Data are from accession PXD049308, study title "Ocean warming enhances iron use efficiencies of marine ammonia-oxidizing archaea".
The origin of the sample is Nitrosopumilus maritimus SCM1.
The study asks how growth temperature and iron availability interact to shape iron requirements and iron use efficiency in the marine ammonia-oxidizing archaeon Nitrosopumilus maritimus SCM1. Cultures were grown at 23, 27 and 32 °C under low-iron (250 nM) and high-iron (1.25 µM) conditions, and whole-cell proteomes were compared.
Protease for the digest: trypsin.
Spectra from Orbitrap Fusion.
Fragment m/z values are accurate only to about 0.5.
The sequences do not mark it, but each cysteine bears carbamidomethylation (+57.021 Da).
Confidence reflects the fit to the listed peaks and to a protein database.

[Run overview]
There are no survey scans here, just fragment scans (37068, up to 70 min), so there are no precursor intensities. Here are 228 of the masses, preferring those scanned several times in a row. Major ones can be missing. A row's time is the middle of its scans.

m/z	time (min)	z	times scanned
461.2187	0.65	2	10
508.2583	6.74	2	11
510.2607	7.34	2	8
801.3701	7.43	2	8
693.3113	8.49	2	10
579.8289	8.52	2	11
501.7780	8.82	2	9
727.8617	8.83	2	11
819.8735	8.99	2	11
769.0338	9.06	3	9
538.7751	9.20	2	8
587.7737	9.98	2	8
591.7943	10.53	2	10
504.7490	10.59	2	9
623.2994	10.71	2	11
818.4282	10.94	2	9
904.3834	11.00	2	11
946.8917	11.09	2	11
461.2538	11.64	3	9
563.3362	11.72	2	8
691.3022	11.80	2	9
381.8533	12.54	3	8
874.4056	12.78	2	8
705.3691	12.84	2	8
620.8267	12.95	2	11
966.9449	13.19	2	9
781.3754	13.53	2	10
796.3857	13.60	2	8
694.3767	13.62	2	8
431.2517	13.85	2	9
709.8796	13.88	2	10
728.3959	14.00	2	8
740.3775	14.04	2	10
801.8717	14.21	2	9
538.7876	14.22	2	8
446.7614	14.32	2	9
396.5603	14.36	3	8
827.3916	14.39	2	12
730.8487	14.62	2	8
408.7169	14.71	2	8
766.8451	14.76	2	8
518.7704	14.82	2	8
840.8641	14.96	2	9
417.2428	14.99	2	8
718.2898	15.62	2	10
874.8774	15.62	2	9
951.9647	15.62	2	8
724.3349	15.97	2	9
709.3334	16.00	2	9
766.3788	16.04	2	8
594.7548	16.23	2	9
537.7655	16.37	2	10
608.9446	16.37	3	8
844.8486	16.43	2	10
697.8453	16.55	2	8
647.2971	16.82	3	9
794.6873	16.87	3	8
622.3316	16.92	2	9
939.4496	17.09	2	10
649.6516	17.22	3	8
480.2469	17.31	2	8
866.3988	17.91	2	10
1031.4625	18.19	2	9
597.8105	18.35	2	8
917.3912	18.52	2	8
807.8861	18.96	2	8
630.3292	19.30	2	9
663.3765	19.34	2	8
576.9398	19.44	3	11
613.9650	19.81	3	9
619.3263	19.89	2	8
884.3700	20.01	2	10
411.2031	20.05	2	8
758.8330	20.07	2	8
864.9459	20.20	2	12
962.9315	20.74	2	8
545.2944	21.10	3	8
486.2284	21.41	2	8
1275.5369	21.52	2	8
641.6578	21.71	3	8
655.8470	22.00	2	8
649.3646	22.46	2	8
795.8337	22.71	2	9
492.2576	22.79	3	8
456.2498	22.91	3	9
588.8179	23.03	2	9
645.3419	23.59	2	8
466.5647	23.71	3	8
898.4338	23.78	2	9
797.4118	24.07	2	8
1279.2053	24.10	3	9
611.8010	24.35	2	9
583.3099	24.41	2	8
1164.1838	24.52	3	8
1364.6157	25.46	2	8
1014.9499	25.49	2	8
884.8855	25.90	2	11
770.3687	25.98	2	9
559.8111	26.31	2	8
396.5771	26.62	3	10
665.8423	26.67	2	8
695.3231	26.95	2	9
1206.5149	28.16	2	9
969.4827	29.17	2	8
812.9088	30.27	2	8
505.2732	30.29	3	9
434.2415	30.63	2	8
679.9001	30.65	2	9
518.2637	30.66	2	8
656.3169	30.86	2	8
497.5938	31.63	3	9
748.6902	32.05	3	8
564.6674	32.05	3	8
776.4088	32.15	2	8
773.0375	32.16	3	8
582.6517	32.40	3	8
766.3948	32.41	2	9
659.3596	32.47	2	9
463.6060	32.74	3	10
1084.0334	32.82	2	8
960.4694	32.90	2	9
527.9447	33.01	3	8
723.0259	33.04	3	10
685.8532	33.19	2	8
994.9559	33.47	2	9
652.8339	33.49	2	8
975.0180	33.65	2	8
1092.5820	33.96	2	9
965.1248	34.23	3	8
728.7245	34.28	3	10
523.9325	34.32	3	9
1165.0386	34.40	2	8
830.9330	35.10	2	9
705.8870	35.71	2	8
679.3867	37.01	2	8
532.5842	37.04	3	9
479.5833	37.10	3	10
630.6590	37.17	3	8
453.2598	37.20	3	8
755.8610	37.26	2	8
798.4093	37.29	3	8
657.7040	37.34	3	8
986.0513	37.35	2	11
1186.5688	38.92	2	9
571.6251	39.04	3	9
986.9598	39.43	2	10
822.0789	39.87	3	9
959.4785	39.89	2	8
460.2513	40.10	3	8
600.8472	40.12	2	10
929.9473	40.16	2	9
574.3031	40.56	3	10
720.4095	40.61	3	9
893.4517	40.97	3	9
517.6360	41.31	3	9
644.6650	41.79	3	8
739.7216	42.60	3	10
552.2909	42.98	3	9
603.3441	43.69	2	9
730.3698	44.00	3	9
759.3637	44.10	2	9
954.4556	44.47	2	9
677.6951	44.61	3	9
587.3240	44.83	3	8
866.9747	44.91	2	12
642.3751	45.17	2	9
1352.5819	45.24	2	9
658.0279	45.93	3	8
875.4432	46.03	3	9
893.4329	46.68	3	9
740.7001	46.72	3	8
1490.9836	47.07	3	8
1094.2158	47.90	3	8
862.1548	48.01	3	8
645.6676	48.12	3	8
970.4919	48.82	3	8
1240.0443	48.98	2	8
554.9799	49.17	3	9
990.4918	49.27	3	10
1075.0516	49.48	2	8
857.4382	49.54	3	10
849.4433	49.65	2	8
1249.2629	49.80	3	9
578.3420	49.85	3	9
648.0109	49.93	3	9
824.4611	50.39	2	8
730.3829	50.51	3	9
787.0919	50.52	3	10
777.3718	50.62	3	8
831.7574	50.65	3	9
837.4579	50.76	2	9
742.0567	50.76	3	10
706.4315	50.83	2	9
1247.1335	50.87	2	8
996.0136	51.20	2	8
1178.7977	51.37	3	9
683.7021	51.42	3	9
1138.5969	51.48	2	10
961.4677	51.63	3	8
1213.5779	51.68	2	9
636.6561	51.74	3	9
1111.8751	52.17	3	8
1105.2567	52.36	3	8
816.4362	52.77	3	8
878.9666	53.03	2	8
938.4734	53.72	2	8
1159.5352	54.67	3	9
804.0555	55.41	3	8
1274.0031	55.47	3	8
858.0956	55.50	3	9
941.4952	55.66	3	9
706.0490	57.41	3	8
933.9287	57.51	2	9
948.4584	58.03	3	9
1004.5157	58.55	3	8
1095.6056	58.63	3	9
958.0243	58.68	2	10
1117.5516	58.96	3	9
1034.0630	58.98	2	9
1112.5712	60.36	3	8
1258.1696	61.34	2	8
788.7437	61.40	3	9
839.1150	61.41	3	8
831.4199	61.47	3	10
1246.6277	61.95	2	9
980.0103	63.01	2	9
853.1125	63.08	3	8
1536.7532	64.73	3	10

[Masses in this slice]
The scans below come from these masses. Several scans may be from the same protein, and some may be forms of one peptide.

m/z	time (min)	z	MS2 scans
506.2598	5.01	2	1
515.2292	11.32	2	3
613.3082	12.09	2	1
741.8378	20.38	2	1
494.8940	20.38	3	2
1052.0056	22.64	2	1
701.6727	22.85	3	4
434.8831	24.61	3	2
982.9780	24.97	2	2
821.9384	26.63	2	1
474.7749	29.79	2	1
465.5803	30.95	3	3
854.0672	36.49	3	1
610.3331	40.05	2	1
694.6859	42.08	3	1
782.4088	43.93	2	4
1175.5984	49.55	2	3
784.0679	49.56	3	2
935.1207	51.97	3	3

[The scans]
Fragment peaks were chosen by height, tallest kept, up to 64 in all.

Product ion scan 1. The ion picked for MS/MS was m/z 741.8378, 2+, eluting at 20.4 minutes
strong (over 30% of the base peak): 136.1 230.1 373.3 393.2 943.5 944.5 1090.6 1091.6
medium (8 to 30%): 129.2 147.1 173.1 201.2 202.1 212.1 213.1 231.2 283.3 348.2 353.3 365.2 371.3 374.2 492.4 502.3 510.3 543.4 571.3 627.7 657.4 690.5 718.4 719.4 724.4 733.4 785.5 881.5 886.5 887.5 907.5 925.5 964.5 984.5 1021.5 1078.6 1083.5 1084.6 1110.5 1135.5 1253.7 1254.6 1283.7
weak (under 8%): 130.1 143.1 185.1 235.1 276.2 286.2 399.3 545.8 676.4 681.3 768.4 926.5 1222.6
Likeliest peptide: DNYFGTQFHPEK
Chance of being right: 99%
Protein: Imidazole glycerol phosphate synthase subunit HisH (hisH, A9A5X2)
Assigned peaks: b2 (230.1); y8 (943.5); y9 (1090.6); y3 (373.3); y8 iso1 (944.5); y9 iso1 (1091.6); b3 (393.2); imm(Y) (136.1); y10 (1253.7); y7 (886.5); b2-NH3 (213.1); y4 (510.3); y5 (657.4); y1 (147.1); a2 (202.1); y1-H2O (129.2); y4-H2O (492.4); b9 (1110.5); b2-H2O (212.1); y8-H2O (925.5); a3 (365.2); y3 iso1 (374.2); y6 (785.5); y10 iso1 (1254.6); y2 (276.2); y6-NH3 (768.4); y9^2 (545.8); b6-NH3 (681.3)

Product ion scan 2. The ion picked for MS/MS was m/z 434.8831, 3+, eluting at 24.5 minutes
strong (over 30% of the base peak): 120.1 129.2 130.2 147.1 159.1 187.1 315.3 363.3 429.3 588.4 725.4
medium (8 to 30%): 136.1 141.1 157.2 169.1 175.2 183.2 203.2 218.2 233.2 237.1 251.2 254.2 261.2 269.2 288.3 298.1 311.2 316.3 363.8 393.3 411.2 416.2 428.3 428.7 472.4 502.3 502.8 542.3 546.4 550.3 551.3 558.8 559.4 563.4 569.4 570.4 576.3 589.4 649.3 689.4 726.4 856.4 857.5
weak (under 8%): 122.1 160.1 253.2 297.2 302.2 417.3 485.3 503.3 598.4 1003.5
Likeliest peptide: DAIFMHCLPAK
Chance of being right: 99%
Protein: Ornithine carbamoyltransferase (Nmar_0397, A9A594)
Assigned peaks: a2 (159.1); y3 (315.3); y6^2 (363.3); y6 (725.4); imm(F) (120.1); y1 (147.1); y1-H2O (129.2); y5 (588.4); b2 (187.1); y8^2 (502.3); y7^2 (428.7); y6 iso1 (726.4); y7 (856.4); y4 (428.3); y2 (218.2); y5 iso1 (589.4); y9^2 (558.8); b2-H2O (169.1); y3-H2O (297.2); y8 (1003.5)

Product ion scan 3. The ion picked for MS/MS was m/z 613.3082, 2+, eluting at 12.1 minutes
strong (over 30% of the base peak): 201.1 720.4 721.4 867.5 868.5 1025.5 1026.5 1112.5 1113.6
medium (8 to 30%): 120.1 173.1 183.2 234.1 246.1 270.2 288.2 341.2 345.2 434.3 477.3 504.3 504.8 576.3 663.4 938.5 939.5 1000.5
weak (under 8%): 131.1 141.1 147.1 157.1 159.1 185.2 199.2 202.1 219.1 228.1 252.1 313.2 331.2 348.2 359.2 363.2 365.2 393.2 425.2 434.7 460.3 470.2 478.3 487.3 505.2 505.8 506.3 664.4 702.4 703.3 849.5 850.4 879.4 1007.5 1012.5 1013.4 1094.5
Likeliest peptide: ISSAFGSVNESK
Chance of being right: 99%
Protein: histidine kinase (Nmar_1349, A9A2K6)
Assigned peaks: y7 (720.4); y8 (867.5); y10 (1025.5); y11 (1112.5); y8 iso1 (868.5); y10 iso1 (1026.5); y11 iso1 (1113.6); b2 (201.1); y7 iso1 (721.4); b3-H2O (270.2); y9 (938.5); a2 (173.1); y6 (663.4); y4 (477.3); y9 iso1 (939.5); y10-H2O^2 (504.3); y2 (234.1); y8^2 (434.3); y5 (576.3); b2-H2O (183.2); b3 (288.2); b4-H2O (341.2); y3-H2O (345.2); imm(F) (120.1); y7-NH3 (703.3); y1 (147.1); y6 iso1 (664.4); a4 (331.2); y3 (363.2); y10-H2O (1007.5); y8-H2O (849.5); b4 (359.2); y7-H2O (702.4); y11-H2O (1094.5); b5 (506.3); y4-NH3 (460.3)

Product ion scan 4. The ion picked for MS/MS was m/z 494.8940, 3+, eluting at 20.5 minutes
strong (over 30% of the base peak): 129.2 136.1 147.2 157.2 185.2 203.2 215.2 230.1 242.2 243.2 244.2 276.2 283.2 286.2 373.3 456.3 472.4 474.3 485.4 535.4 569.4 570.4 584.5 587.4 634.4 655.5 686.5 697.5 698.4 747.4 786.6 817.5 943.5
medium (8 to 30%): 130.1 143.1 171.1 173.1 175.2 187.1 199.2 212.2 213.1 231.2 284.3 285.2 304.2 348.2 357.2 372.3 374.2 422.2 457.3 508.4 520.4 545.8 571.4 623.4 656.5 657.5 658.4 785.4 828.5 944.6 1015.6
The same neutral mass as scan 1, in a different charge state and at about the same time. The peaks in common include scan 1's b2, y1, y2, y3, y5, y6, y8 and y9^2.
Likeliest peptide: DNYFGTQFHPEK
Chance of being right: 99%
Protein: Imidazole glycerol phosphate synthase subunit HisH (hisH, A9A5X2)
Assigned peaks: y1-H2O (129.2); y3 (373.3); imm(Y) (136.1); b2 (230.1); y2 (276.2); y8^2 (472.4); y8 (943.5); y1 (147.2); b2-NH3 (213.1); y5 (657.5); y9^2 (545.8); y3^2 (187.1); y6 (785.4); y3 iso1 (374.2); y8 iso1 (944.6); b2-H2O (212.2)

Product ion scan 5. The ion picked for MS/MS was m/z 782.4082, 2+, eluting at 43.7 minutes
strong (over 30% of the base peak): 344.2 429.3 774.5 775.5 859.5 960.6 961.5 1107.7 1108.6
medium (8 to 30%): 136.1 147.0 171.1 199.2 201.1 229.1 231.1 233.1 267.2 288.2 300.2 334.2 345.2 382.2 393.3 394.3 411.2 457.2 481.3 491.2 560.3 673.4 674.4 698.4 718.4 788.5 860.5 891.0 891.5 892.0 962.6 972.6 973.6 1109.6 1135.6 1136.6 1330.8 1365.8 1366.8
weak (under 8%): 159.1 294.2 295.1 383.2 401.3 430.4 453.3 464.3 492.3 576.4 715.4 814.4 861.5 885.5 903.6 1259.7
Likeliest peptide: LDDIFGEPVNAVFK
Chance of being right: 99%
Protein: histidine kinase (Nmar_1349, A9A2K6)
Assigned peaks: b3 (344.2); y10 (1107.7); y7 (774.5); y9 (960.6); y10 iso1 (1108.6); a8 (859.5); a4 (429.3); y7 iso1 (775.5); a2 (201.1); b2 (229.1); b4 (457.2); y5-H2O (560.3); y3 (393.3); a5 (576.4); y8 (903.6); y4 (464.3); y8-H2O (885.5); y2 (294.2)

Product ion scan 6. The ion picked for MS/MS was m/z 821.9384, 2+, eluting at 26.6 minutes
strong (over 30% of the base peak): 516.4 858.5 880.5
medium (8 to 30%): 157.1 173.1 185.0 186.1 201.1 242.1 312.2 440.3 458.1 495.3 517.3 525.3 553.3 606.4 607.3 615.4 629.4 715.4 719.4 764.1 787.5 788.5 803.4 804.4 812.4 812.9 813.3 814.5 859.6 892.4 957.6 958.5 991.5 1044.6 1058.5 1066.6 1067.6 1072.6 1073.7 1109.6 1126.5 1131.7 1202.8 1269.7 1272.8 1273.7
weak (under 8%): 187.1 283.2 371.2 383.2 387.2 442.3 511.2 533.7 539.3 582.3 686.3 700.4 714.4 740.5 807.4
Likeliest peptide: AIGESLDVASAIPANSK
Chance of being right: 99%
Protein: Lactate/malate dehydrogenase (Nmar_0676, A9A483)
Assigned peaks: y5 (516.4); y9 (858.5); y11 (1072.6); y8 (787.5); y5 iso1 (517.3); precursor-H2O^2 (812.9); y6 (629.4); a2 (157.1); y13 (1272.8); b2 (185.0); y10 (957.6); b3 (242.1); y11 iso1 (1073.7); b5-H2O (440.3); y8 iso1 (788.5); y9 iso1 (859.6); b5 (458.1); b12-H2O (1109.6); b6-H2O (553.3); y7 (700.4); b7 (686.3); b4 (371.2)

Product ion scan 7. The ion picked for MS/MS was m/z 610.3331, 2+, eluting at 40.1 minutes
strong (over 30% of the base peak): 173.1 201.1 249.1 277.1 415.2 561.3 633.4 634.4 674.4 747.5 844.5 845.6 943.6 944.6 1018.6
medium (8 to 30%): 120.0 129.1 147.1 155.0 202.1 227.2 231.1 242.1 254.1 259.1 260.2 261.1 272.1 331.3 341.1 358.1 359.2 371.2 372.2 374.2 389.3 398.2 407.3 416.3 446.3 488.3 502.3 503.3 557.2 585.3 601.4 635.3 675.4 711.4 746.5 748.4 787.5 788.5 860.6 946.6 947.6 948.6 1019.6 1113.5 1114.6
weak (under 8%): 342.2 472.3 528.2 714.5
Likeliest peptide: EFVGLIDDALK
Chance of being right: 99%
Protein: Ornithine carbamoyltransferase (Nmar_0397, A9A594)
Assigned peaks: y8 (844.5); a2 (249.1); y8 iso1 (845.6); y6 (674.4); y9 (943.6); b2 (277.1); b4-H2O (415.2); y9 iso1 (944.6); y5 (561.3); y6 iso1 (675.4); b3-H2O (358.1); a7 (746.5); precursor-H2O^2 (601.4); imm(F) (120.0); y7 (787.5); b2-H2O (259.1); y3 (331.3); y1 (147.1); b4-H2O iso1 (416.3); y1-H2O (129.1); y4 (446.3); b5-H2O (528.2); y9^2 (472.3)

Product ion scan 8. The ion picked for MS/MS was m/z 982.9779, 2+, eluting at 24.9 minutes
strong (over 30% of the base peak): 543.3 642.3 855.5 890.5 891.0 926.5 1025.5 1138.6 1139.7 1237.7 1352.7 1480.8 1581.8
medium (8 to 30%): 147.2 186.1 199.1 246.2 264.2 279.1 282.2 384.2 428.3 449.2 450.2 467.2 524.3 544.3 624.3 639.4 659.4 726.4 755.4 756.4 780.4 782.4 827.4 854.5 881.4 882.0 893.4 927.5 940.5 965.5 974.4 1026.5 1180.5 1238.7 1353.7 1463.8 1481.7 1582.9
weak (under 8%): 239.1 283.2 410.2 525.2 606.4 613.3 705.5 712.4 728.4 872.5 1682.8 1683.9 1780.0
Likeliest peptide: ANPTTQDVIVAESDYDVK
Chance of being right: 99%
Protein: Imidazole glycerol phosphate synthase subunit HisH (hisH, A9A5X2)
Assigned peaks: y9 (1025.5); y16^2 (890.5); y10 (1138.6); y8 (926.5); y12 (1352.7); y14 (1581.8); y10 iso1 (1139.7); y11 (1237.7); y13 (1480.8); y7 (855.5); y12 iso1 (1353.7); y6 (726.4); y9 iso1 (1026.5); y8 iso1 (927.5); y4 (524.3); y13 iso1 (1481.7); y11 iso1 (1238.7); y2 (246.2); y14 iso1 (1582.9); b2 (186.1); b8 (827.4); y13-NH3 (1463.8); b5-H2O (467.2); y1 (147.2); y14-H2O^2 (782.4); b4 (384.2); b9 (940.5); y5 (639.4); b6 (613.3); y15 iso1 (1683.9); y15 (1682.8); y16 (1780.0); b7 (728.4); b3 (283.2); y4 iso1 (525.2)

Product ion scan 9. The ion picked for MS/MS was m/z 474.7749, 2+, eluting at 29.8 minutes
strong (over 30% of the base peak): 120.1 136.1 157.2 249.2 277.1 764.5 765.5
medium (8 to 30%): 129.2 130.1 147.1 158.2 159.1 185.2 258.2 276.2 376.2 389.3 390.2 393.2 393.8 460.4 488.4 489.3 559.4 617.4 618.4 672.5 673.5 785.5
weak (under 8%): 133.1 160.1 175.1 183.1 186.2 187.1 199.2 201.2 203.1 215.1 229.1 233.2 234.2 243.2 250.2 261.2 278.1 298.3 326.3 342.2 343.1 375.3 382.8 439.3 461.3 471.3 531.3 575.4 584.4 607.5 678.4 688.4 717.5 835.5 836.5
Likeliest peptide: AIFEVLEK
Chance of being right: 99%
Protein: O-methyltransferase family 3 (Nmar_0755, A9A4G2)
Assigned peaks: a2 (157.2); y6 (764.5); y6 iso1 (765.5); imm(F) (120.1); b2 (185.2); y4 (488.4); y2 (276.2); y3 (389.3); y1 (147.1); y1-H2O (129.2); y5 (617.4); y2-H2O (258.2); b6 (673.5); y4-NH3 (471.3); b4 (461.3); y6^2 (382.8); y7^2 (439.3)

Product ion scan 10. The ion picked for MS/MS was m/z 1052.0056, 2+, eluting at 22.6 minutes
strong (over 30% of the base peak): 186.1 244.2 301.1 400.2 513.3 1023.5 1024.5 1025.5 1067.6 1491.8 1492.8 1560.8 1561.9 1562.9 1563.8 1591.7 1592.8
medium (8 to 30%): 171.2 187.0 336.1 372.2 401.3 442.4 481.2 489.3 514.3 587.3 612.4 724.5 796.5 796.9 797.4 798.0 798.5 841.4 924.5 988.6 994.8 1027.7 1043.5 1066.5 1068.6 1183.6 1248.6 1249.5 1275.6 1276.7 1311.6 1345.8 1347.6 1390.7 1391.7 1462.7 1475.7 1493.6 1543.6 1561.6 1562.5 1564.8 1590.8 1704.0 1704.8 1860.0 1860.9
Likeliest peptide: NADVIVTDTYSSIHNNDPK
Chance of being right: 99%
Protein: Ornithine carbamoyltransferase (Nmar_0397, A9A594)
Assigned peaks: y2 (244.2); b4 (400.2); b5 (513.3); b2 (186.1); b3 (301.1); y13 (1491.8); b5 iso1 (514.3); b4 iso1 (401.3); y14 (1590.8); y6 (724.5); y8 (924.5); b12-NH3 (1249.5); y5 (587.3); y11 (1275.6); y12 (1390.7); b12-H2O (1248.6); y15 iso1 (1704.8); b6 (612.4); a4 (372.2); y15 (1704.0)

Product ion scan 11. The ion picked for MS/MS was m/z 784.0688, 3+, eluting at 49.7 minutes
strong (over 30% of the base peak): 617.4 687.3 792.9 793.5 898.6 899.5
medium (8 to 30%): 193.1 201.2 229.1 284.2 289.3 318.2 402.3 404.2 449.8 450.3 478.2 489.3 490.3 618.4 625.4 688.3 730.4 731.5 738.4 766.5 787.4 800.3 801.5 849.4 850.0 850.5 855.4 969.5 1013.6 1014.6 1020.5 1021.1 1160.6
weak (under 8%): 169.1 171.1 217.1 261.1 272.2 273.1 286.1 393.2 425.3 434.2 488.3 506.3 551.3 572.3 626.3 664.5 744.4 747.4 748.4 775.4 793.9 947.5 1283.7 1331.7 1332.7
Likeliest peptide: GYDGIFLPGVGNFDPAIQSINR
Chance of being right: 99%
Protein: Imidazole glycerol phosphate synthase subunit HisH (hisH, A9A5X2)
Assigned peaks: y8 (898.6); y15^2 (792.9); y5 (617.4); y8 iso1 (899.5); y6 (730.4); y9 (1013.6); y8^2 (449.8); y4 (489.3); y9 iso1 (1014.6); y2 (289.3); a2 (193.1); y7 (801.5); y6 iso1 (731.5); y3 (402.3); a7 (738.4); y5 iso1 (618.4); y16^2 (849.4); a6 (625.4); y10 (1160.6); b3-H2O (318.2); b7 or b15-H2O^2 (766.5); y12 (1331.7); b5 (506.3); b4 (393.2); b15^2 (775.4); b5-H2O (488.3); y12 iso1 (1332.7); y2-NH3 (272.2); y14^2 (744.4)

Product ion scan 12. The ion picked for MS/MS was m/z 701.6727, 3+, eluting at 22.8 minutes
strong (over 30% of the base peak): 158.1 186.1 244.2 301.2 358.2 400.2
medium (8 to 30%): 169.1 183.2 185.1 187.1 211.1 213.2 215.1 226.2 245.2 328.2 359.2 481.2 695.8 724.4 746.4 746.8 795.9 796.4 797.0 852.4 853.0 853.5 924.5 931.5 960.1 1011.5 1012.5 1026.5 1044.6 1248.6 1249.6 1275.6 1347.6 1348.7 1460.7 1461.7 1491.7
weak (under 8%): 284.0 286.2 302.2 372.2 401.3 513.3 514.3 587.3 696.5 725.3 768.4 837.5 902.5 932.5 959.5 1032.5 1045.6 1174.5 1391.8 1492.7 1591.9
The same neutral mass as scan 10, at another charge and at about the same time. Shared peaks include that scan's b4, b5, y2, y5, y6, y8, y11 and y13.
Likeliest peptide: NADVIVTDTYSSIHNNDPK
Chance of being right: 99%
Protein: Ornithine carbamoyltransferase (Nmar_0397, A9A594)
Assigned peaks: y2 (244.2); b2 (186.1); a2 (158.1); b3 (301.2); b4 (400.2); b12-H2O (1248.6); y13^2 (746.8); y6 (724.4); y9 (1011.5); y14^2 (795.9); b12-H2O iso1 (1249.6); y13 (1491.7); y9 iso1 (1012.5); b2-NH3 (169.1); y8 (924.5); y2-H2O (226.2); y11 (1275.6); y15^2 (852.4); y3 (359.2); y13 iso1 (1492.7); b4 iso1 (401.3); y5 (587.3); y10 (1174.5); a4 (372.2); b5 (513.3); y17^2 (959.5); y7 (837.5); y6 iso1 (725.3); b3-NH3 (284.0)

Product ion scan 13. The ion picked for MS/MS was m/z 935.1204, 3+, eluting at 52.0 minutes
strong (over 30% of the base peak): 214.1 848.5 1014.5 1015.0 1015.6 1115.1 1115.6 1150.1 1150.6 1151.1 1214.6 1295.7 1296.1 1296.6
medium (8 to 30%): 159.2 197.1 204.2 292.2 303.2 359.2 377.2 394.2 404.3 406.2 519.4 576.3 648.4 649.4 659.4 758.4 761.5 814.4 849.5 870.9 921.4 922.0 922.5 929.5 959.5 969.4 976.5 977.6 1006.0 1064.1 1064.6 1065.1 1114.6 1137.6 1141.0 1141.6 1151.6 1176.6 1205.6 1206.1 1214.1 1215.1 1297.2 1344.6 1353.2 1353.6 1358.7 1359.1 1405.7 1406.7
Likeliest peptide: VSFEIGMSQLGGYAVNLSSNDMQLSR
Chance of being right: 60%
Protein: Ornithine carbamoyltransferase (Nmar_0397, A9A594), if the peptide is right
Assigned peaks: y10 (1150.6); y21^2 (1114.6); b23^2 (1215.1); b23-H2O^2 (1206.1); a10 (1064.6); b5 (576.3); y9^2 (519.4); b15-H2O^2 (761.5); a2 (159.2); precursor-H2O^3 (929.5)

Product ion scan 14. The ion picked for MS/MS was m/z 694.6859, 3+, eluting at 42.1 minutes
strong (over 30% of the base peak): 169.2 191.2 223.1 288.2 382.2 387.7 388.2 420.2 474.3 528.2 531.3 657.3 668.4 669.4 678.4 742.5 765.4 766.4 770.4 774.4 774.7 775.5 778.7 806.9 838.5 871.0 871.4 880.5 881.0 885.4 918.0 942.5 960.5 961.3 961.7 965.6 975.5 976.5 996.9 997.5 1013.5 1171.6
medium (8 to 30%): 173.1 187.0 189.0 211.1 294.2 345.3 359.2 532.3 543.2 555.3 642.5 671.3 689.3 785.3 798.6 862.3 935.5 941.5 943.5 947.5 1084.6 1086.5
Relative to scan 5, the neutral mass is about 518.23 Da heavier. Shared peaks include that scan's y2, y7 and y9. Shifted by that mass: scan 5's b3 to 862.3 (b8 here), b4 to 975.5 (b9 here).
Likeliest peptide: TSDSKLDDIFGEPVNAVFK
Chance of being right: 90%
Protein: histidine kinase (Nmar_1349, A9A2K6)
Assigned peaks: y12^2 (668.4); b9 (975.5); y7 (774.4); y9 (960.5); b9 iso1 (976.5); b8 (862.3); y17^2 (947.5); y2 (294.2); b2 (189.0)

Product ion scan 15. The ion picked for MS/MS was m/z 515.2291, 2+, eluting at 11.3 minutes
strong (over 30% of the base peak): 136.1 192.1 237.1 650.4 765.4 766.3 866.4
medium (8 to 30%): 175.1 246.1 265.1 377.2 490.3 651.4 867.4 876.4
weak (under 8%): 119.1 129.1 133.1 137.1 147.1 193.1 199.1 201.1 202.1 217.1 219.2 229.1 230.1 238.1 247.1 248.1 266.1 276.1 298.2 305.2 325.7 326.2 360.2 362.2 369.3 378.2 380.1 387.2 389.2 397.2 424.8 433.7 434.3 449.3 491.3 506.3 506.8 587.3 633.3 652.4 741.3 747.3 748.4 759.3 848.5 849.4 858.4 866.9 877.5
Likeliest peptide: YTDCIMAR
Chance of being right: 99%
Protein: Ornithine carbamoyltransferase (Nmar_0397, A9A594)
Assigned peaks: y6 (765.4); y7 (866.4); y5 (650.4); a2 (237.1); y6 iso1 (766.3); y3 (377.2); y4 (490.3); y5 iso1 (651.4); b2 (265.1); y1 (175.1); y2 (246.1); y7-H2O (848.5); b3-H2O (362.2); y4 iso1 (491.3); precursor-H2O^2 (506.3); y5^2 (325.7); y3-NH3 (360.2); y3 iso1 (378.2); b3 (380.1); y2-NH3 (229.1); y6-H2O (747.3)

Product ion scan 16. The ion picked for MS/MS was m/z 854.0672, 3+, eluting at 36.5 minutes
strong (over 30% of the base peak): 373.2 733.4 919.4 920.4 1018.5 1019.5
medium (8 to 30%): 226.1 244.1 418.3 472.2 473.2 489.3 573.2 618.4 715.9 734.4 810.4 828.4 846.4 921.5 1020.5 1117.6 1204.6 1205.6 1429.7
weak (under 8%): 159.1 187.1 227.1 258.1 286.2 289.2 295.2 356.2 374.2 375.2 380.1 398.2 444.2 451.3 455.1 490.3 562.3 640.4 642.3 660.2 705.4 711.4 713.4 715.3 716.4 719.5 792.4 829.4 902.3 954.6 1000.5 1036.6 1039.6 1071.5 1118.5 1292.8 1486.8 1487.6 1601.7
Likeliest peptide: DQEVTSSVIDGPQSVVWDEAENR
Chance of being right: 99%
Protein: Ornithine carbamoyltransferase (Nmar_0397, A9A594)
Assigned peaks: y8 (1018.5); y7 (919.4); y8 iso1 (1019.5); b3 (373.2); y7 iso1 (920.4); y6 (733.4); b2 (244.1); b4 (472.2); y10 (1204.6); y5 (618.4); y10 iso1 (1205.6); y4 (489.3); y9 (1117.6); b2-H2O (226.1); b8-H2O (828.4); y6 iso1 (734.4); b5 (573.2); y3 (418.3); b8 (846.4); y12 (1429.7); b4 iso1 (473.2); imm(W) (159.1); y13 (1486.8); y9 iso1 (1118.5); a4 (444.2); b3-NH3 (356.2); y2 (289.2); b3 iso1 (374.2); b4-NH3 (455.1); b6-H2O (642.3); y8-H2O (1000.5); y14 (1601.7); b14-H2O^2 (713.4); y4 iso1 (490.3); y14-H2O^2 (792.4); b6 (660.2); y13 iso1 (1487.6)

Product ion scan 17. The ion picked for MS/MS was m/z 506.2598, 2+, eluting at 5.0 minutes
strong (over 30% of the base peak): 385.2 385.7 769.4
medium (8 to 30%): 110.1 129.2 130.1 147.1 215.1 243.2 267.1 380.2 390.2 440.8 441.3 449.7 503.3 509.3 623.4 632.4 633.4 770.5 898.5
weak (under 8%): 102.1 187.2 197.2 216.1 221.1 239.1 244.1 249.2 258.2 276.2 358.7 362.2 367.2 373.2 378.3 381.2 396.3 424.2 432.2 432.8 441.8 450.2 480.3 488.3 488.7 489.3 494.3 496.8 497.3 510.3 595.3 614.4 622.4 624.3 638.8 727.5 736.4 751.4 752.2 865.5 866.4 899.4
Likeliest peptide: LEHELNEK
Chance of being right: 99%
Protein: histidine kinase (Nmar_1349, A9A2K6)
Assigned peaks: y6^2 (385.2); y6 (769.4); y5 (632.4); y1-H2O (129.2); a2 (215.1); imm(H) (110.1); y7-H2O^2 (440.8); y1 (147.1); y6 iso1 (770.5); y4 (503.3); y7^2 (449.7); b2 (243.2); b3 (380.2); b4 (509.3); y3 (390.2); y5 iso1 (633.4); y7 (898.5); y2-H2O (258.2); b3-H2O (362.2); y2 (276.2); b7 (865.5); b5 (622.4); b6 (736.4); y7 iso1 (899.4); y5-H2O (614.4); y6-H2O (751.4); b3 iso1 (381.2); precursor-H2O^2 (497.3); b4 iso1 (510.3); y3-NH3 (373.2)

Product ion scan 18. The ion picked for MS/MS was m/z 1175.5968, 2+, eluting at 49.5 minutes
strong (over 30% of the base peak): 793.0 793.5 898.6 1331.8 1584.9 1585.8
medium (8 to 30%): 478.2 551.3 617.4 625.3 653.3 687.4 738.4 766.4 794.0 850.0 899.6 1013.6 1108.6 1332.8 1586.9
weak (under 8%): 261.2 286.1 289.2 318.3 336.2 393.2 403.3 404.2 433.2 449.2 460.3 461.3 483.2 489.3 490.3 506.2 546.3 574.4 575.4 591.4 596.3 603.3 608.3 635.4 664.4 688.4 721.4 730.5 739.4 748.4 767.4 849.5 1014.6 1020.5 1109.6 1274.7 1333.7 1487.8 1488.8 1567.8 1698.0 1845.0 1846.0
Same neutral mass as scan 11, at another charge and at about the same time. Recurring here: scan 11's y4, y5, y6, y8, y9, y12, y15^2 and y16^2.
Likeliest peptide: GYDGIFLPGVGNFDPAIQSINR
Chance of being right: 99%
Protein: Imidazole glycerol phosphate synthase subunit HisH (hisH, A9A5X2)
Assigned peaks: y15 (1584.9); y15 iso1 (1585.8); y8 (898.6); y12 (1331.8); y15^2 (793.0); y8 iso1 (899.6); a7 (738.4); y12 iso1 (1332.8); b6 (653.3); b7 (766.4); y5 (617.4); a6 (625.3); a5 (478.2); y9 (1013.6); y16 (1698.0); y16^2 (849.5); b5 (506.2); y2 (289.2); b4 (393.2); b3-H2O (318.3); y14 (1487.8); y4 (489.3); b6-H2O (635.4); b7-H2O (748.4); b7 iso1 (767.4); y11 (1274.7); y15-NH3 (1567.8); b3 (336.2); y14 iso1 (1488.8); y9 iso1 (1014.6); y6 (730.5)

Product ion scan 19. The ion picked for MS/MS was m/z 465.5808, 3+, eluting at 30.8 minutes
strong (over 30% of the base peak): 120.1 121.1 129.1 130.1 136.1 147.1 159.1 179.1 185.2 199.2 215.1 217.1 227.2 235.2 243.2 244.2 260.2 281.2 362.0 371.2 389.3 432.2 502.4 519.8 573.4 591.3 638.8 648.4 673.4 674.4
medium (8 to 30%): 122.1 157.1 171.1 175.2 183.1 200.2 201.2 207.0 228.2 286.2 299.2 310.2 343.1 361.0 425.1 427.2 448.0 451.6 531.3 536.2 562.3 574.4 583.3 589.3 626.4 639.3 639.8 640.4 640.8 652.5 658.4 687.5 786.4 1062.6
Likeliest peptide: VPHMGWNALEIK
Chance of being right: 99%
Protein: Imidazole glycerol phosphate synthase subunit HisH (hisH, A9A5X2)
Assigned peaks: imm(W) (159.1); y1-H2O (129.1); y1 (147.1); y3 (389.3); b2-H2O (179.1); y2 (260.2); y11^2 (648.4); y4 (502.4); y5 (573.4); y9^2 (531.3); y11-H2O^2 (639.3); y6 (687.5)

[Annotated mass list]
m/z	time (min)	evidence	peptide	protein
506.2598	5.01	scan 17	LEHELNEK	histidine kinase (A9A2K6)
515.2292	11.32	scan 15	YTDCIMAR	Ornithine carbamoyltransferase (A9A594)
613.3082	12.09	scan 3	ISSAFGSVNESK	histidine kinase (A9A2K6)
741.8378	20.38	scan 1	DNYFGTQFHPEK	hisH
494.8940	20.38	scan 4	DNYFGTQFHPEK	hisH
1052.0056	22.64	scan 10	NADVIVTDTYSSIHNNDPK	Ornithine carbamoyltransferase (A9A594)
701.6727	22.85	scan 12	NADVIVTDTYSSIHNNDPK	Ornithine carbamoyltransferase (A9A594)
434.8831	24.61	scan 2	DAIFMHCLPAK	Ornithine carbamoyltransferase (A9A594)
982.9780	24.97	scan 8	ANPTTQDVIVAESDYDVK	hisH
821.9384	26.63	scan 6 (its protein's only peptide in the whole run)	AIGESLDVASAIPANSK	Lactate/malate dehydrogenase (A9A483) (rests on one peptide)
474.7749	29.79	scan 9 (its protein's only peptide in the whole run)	AIFEVLEK	O-methyltransferase family 3 (A9A4G2) (rests on one peptide)
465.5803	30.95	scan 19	VPHMGWNALEIK	hisH
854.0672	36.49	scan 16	DQEVTSSVIDGPQSVVWDEAENR	Ornithine carbamoyltransferase (A9A594)
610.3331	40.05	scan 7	EFVGLIDDALK	Ornithine carbamoyltransferase (A9A594)
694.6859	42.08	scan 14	TSDSKLDDIFGEPVNAVFK	histidine kinase (A9A2K6)
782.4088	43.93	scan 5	LDDIFGEPVNAVFK	histidine kinase (A9A2K6)
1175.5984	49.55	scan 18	GYDGIFLPGVGNFDPAIQSINR	hisH
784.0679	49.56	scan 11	GYDGIFLPGVGNFDPAIQSINR	hisH
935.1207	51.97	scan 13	VSFEIGMSQLGGYAVNLSSNDMQLSR (uncertain)	Ornithine carbamoyltransferase (A9A594), if the peptide is right

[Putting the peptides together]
- Scans 1, 4, 8, 11, 18 and 19: 4 peptides of Imidazole glycerol phosphate synthase subunit HisH (hisH, A9A5X2). These scans cover residues 39-60, 112-123, 146-163 and 171-182 of its 200 residues.
- Scans 2, 7, 10, 12, 15 and 16: 5 peptides of Ornithine carbamoyltransferase (Nmar_0397, A9A594). These scans cover residues 18-28, 99-106, 216-234, 256-266 and 268-290 of its 304 residues. Scan 13 may belong here too.
- Scans 3, 5, 14 and 17: 4 peptides of histidine kinase (Nmar_1349, A9A2K6). These scans cover residues 475-482 and 495-525 of its 574 residues.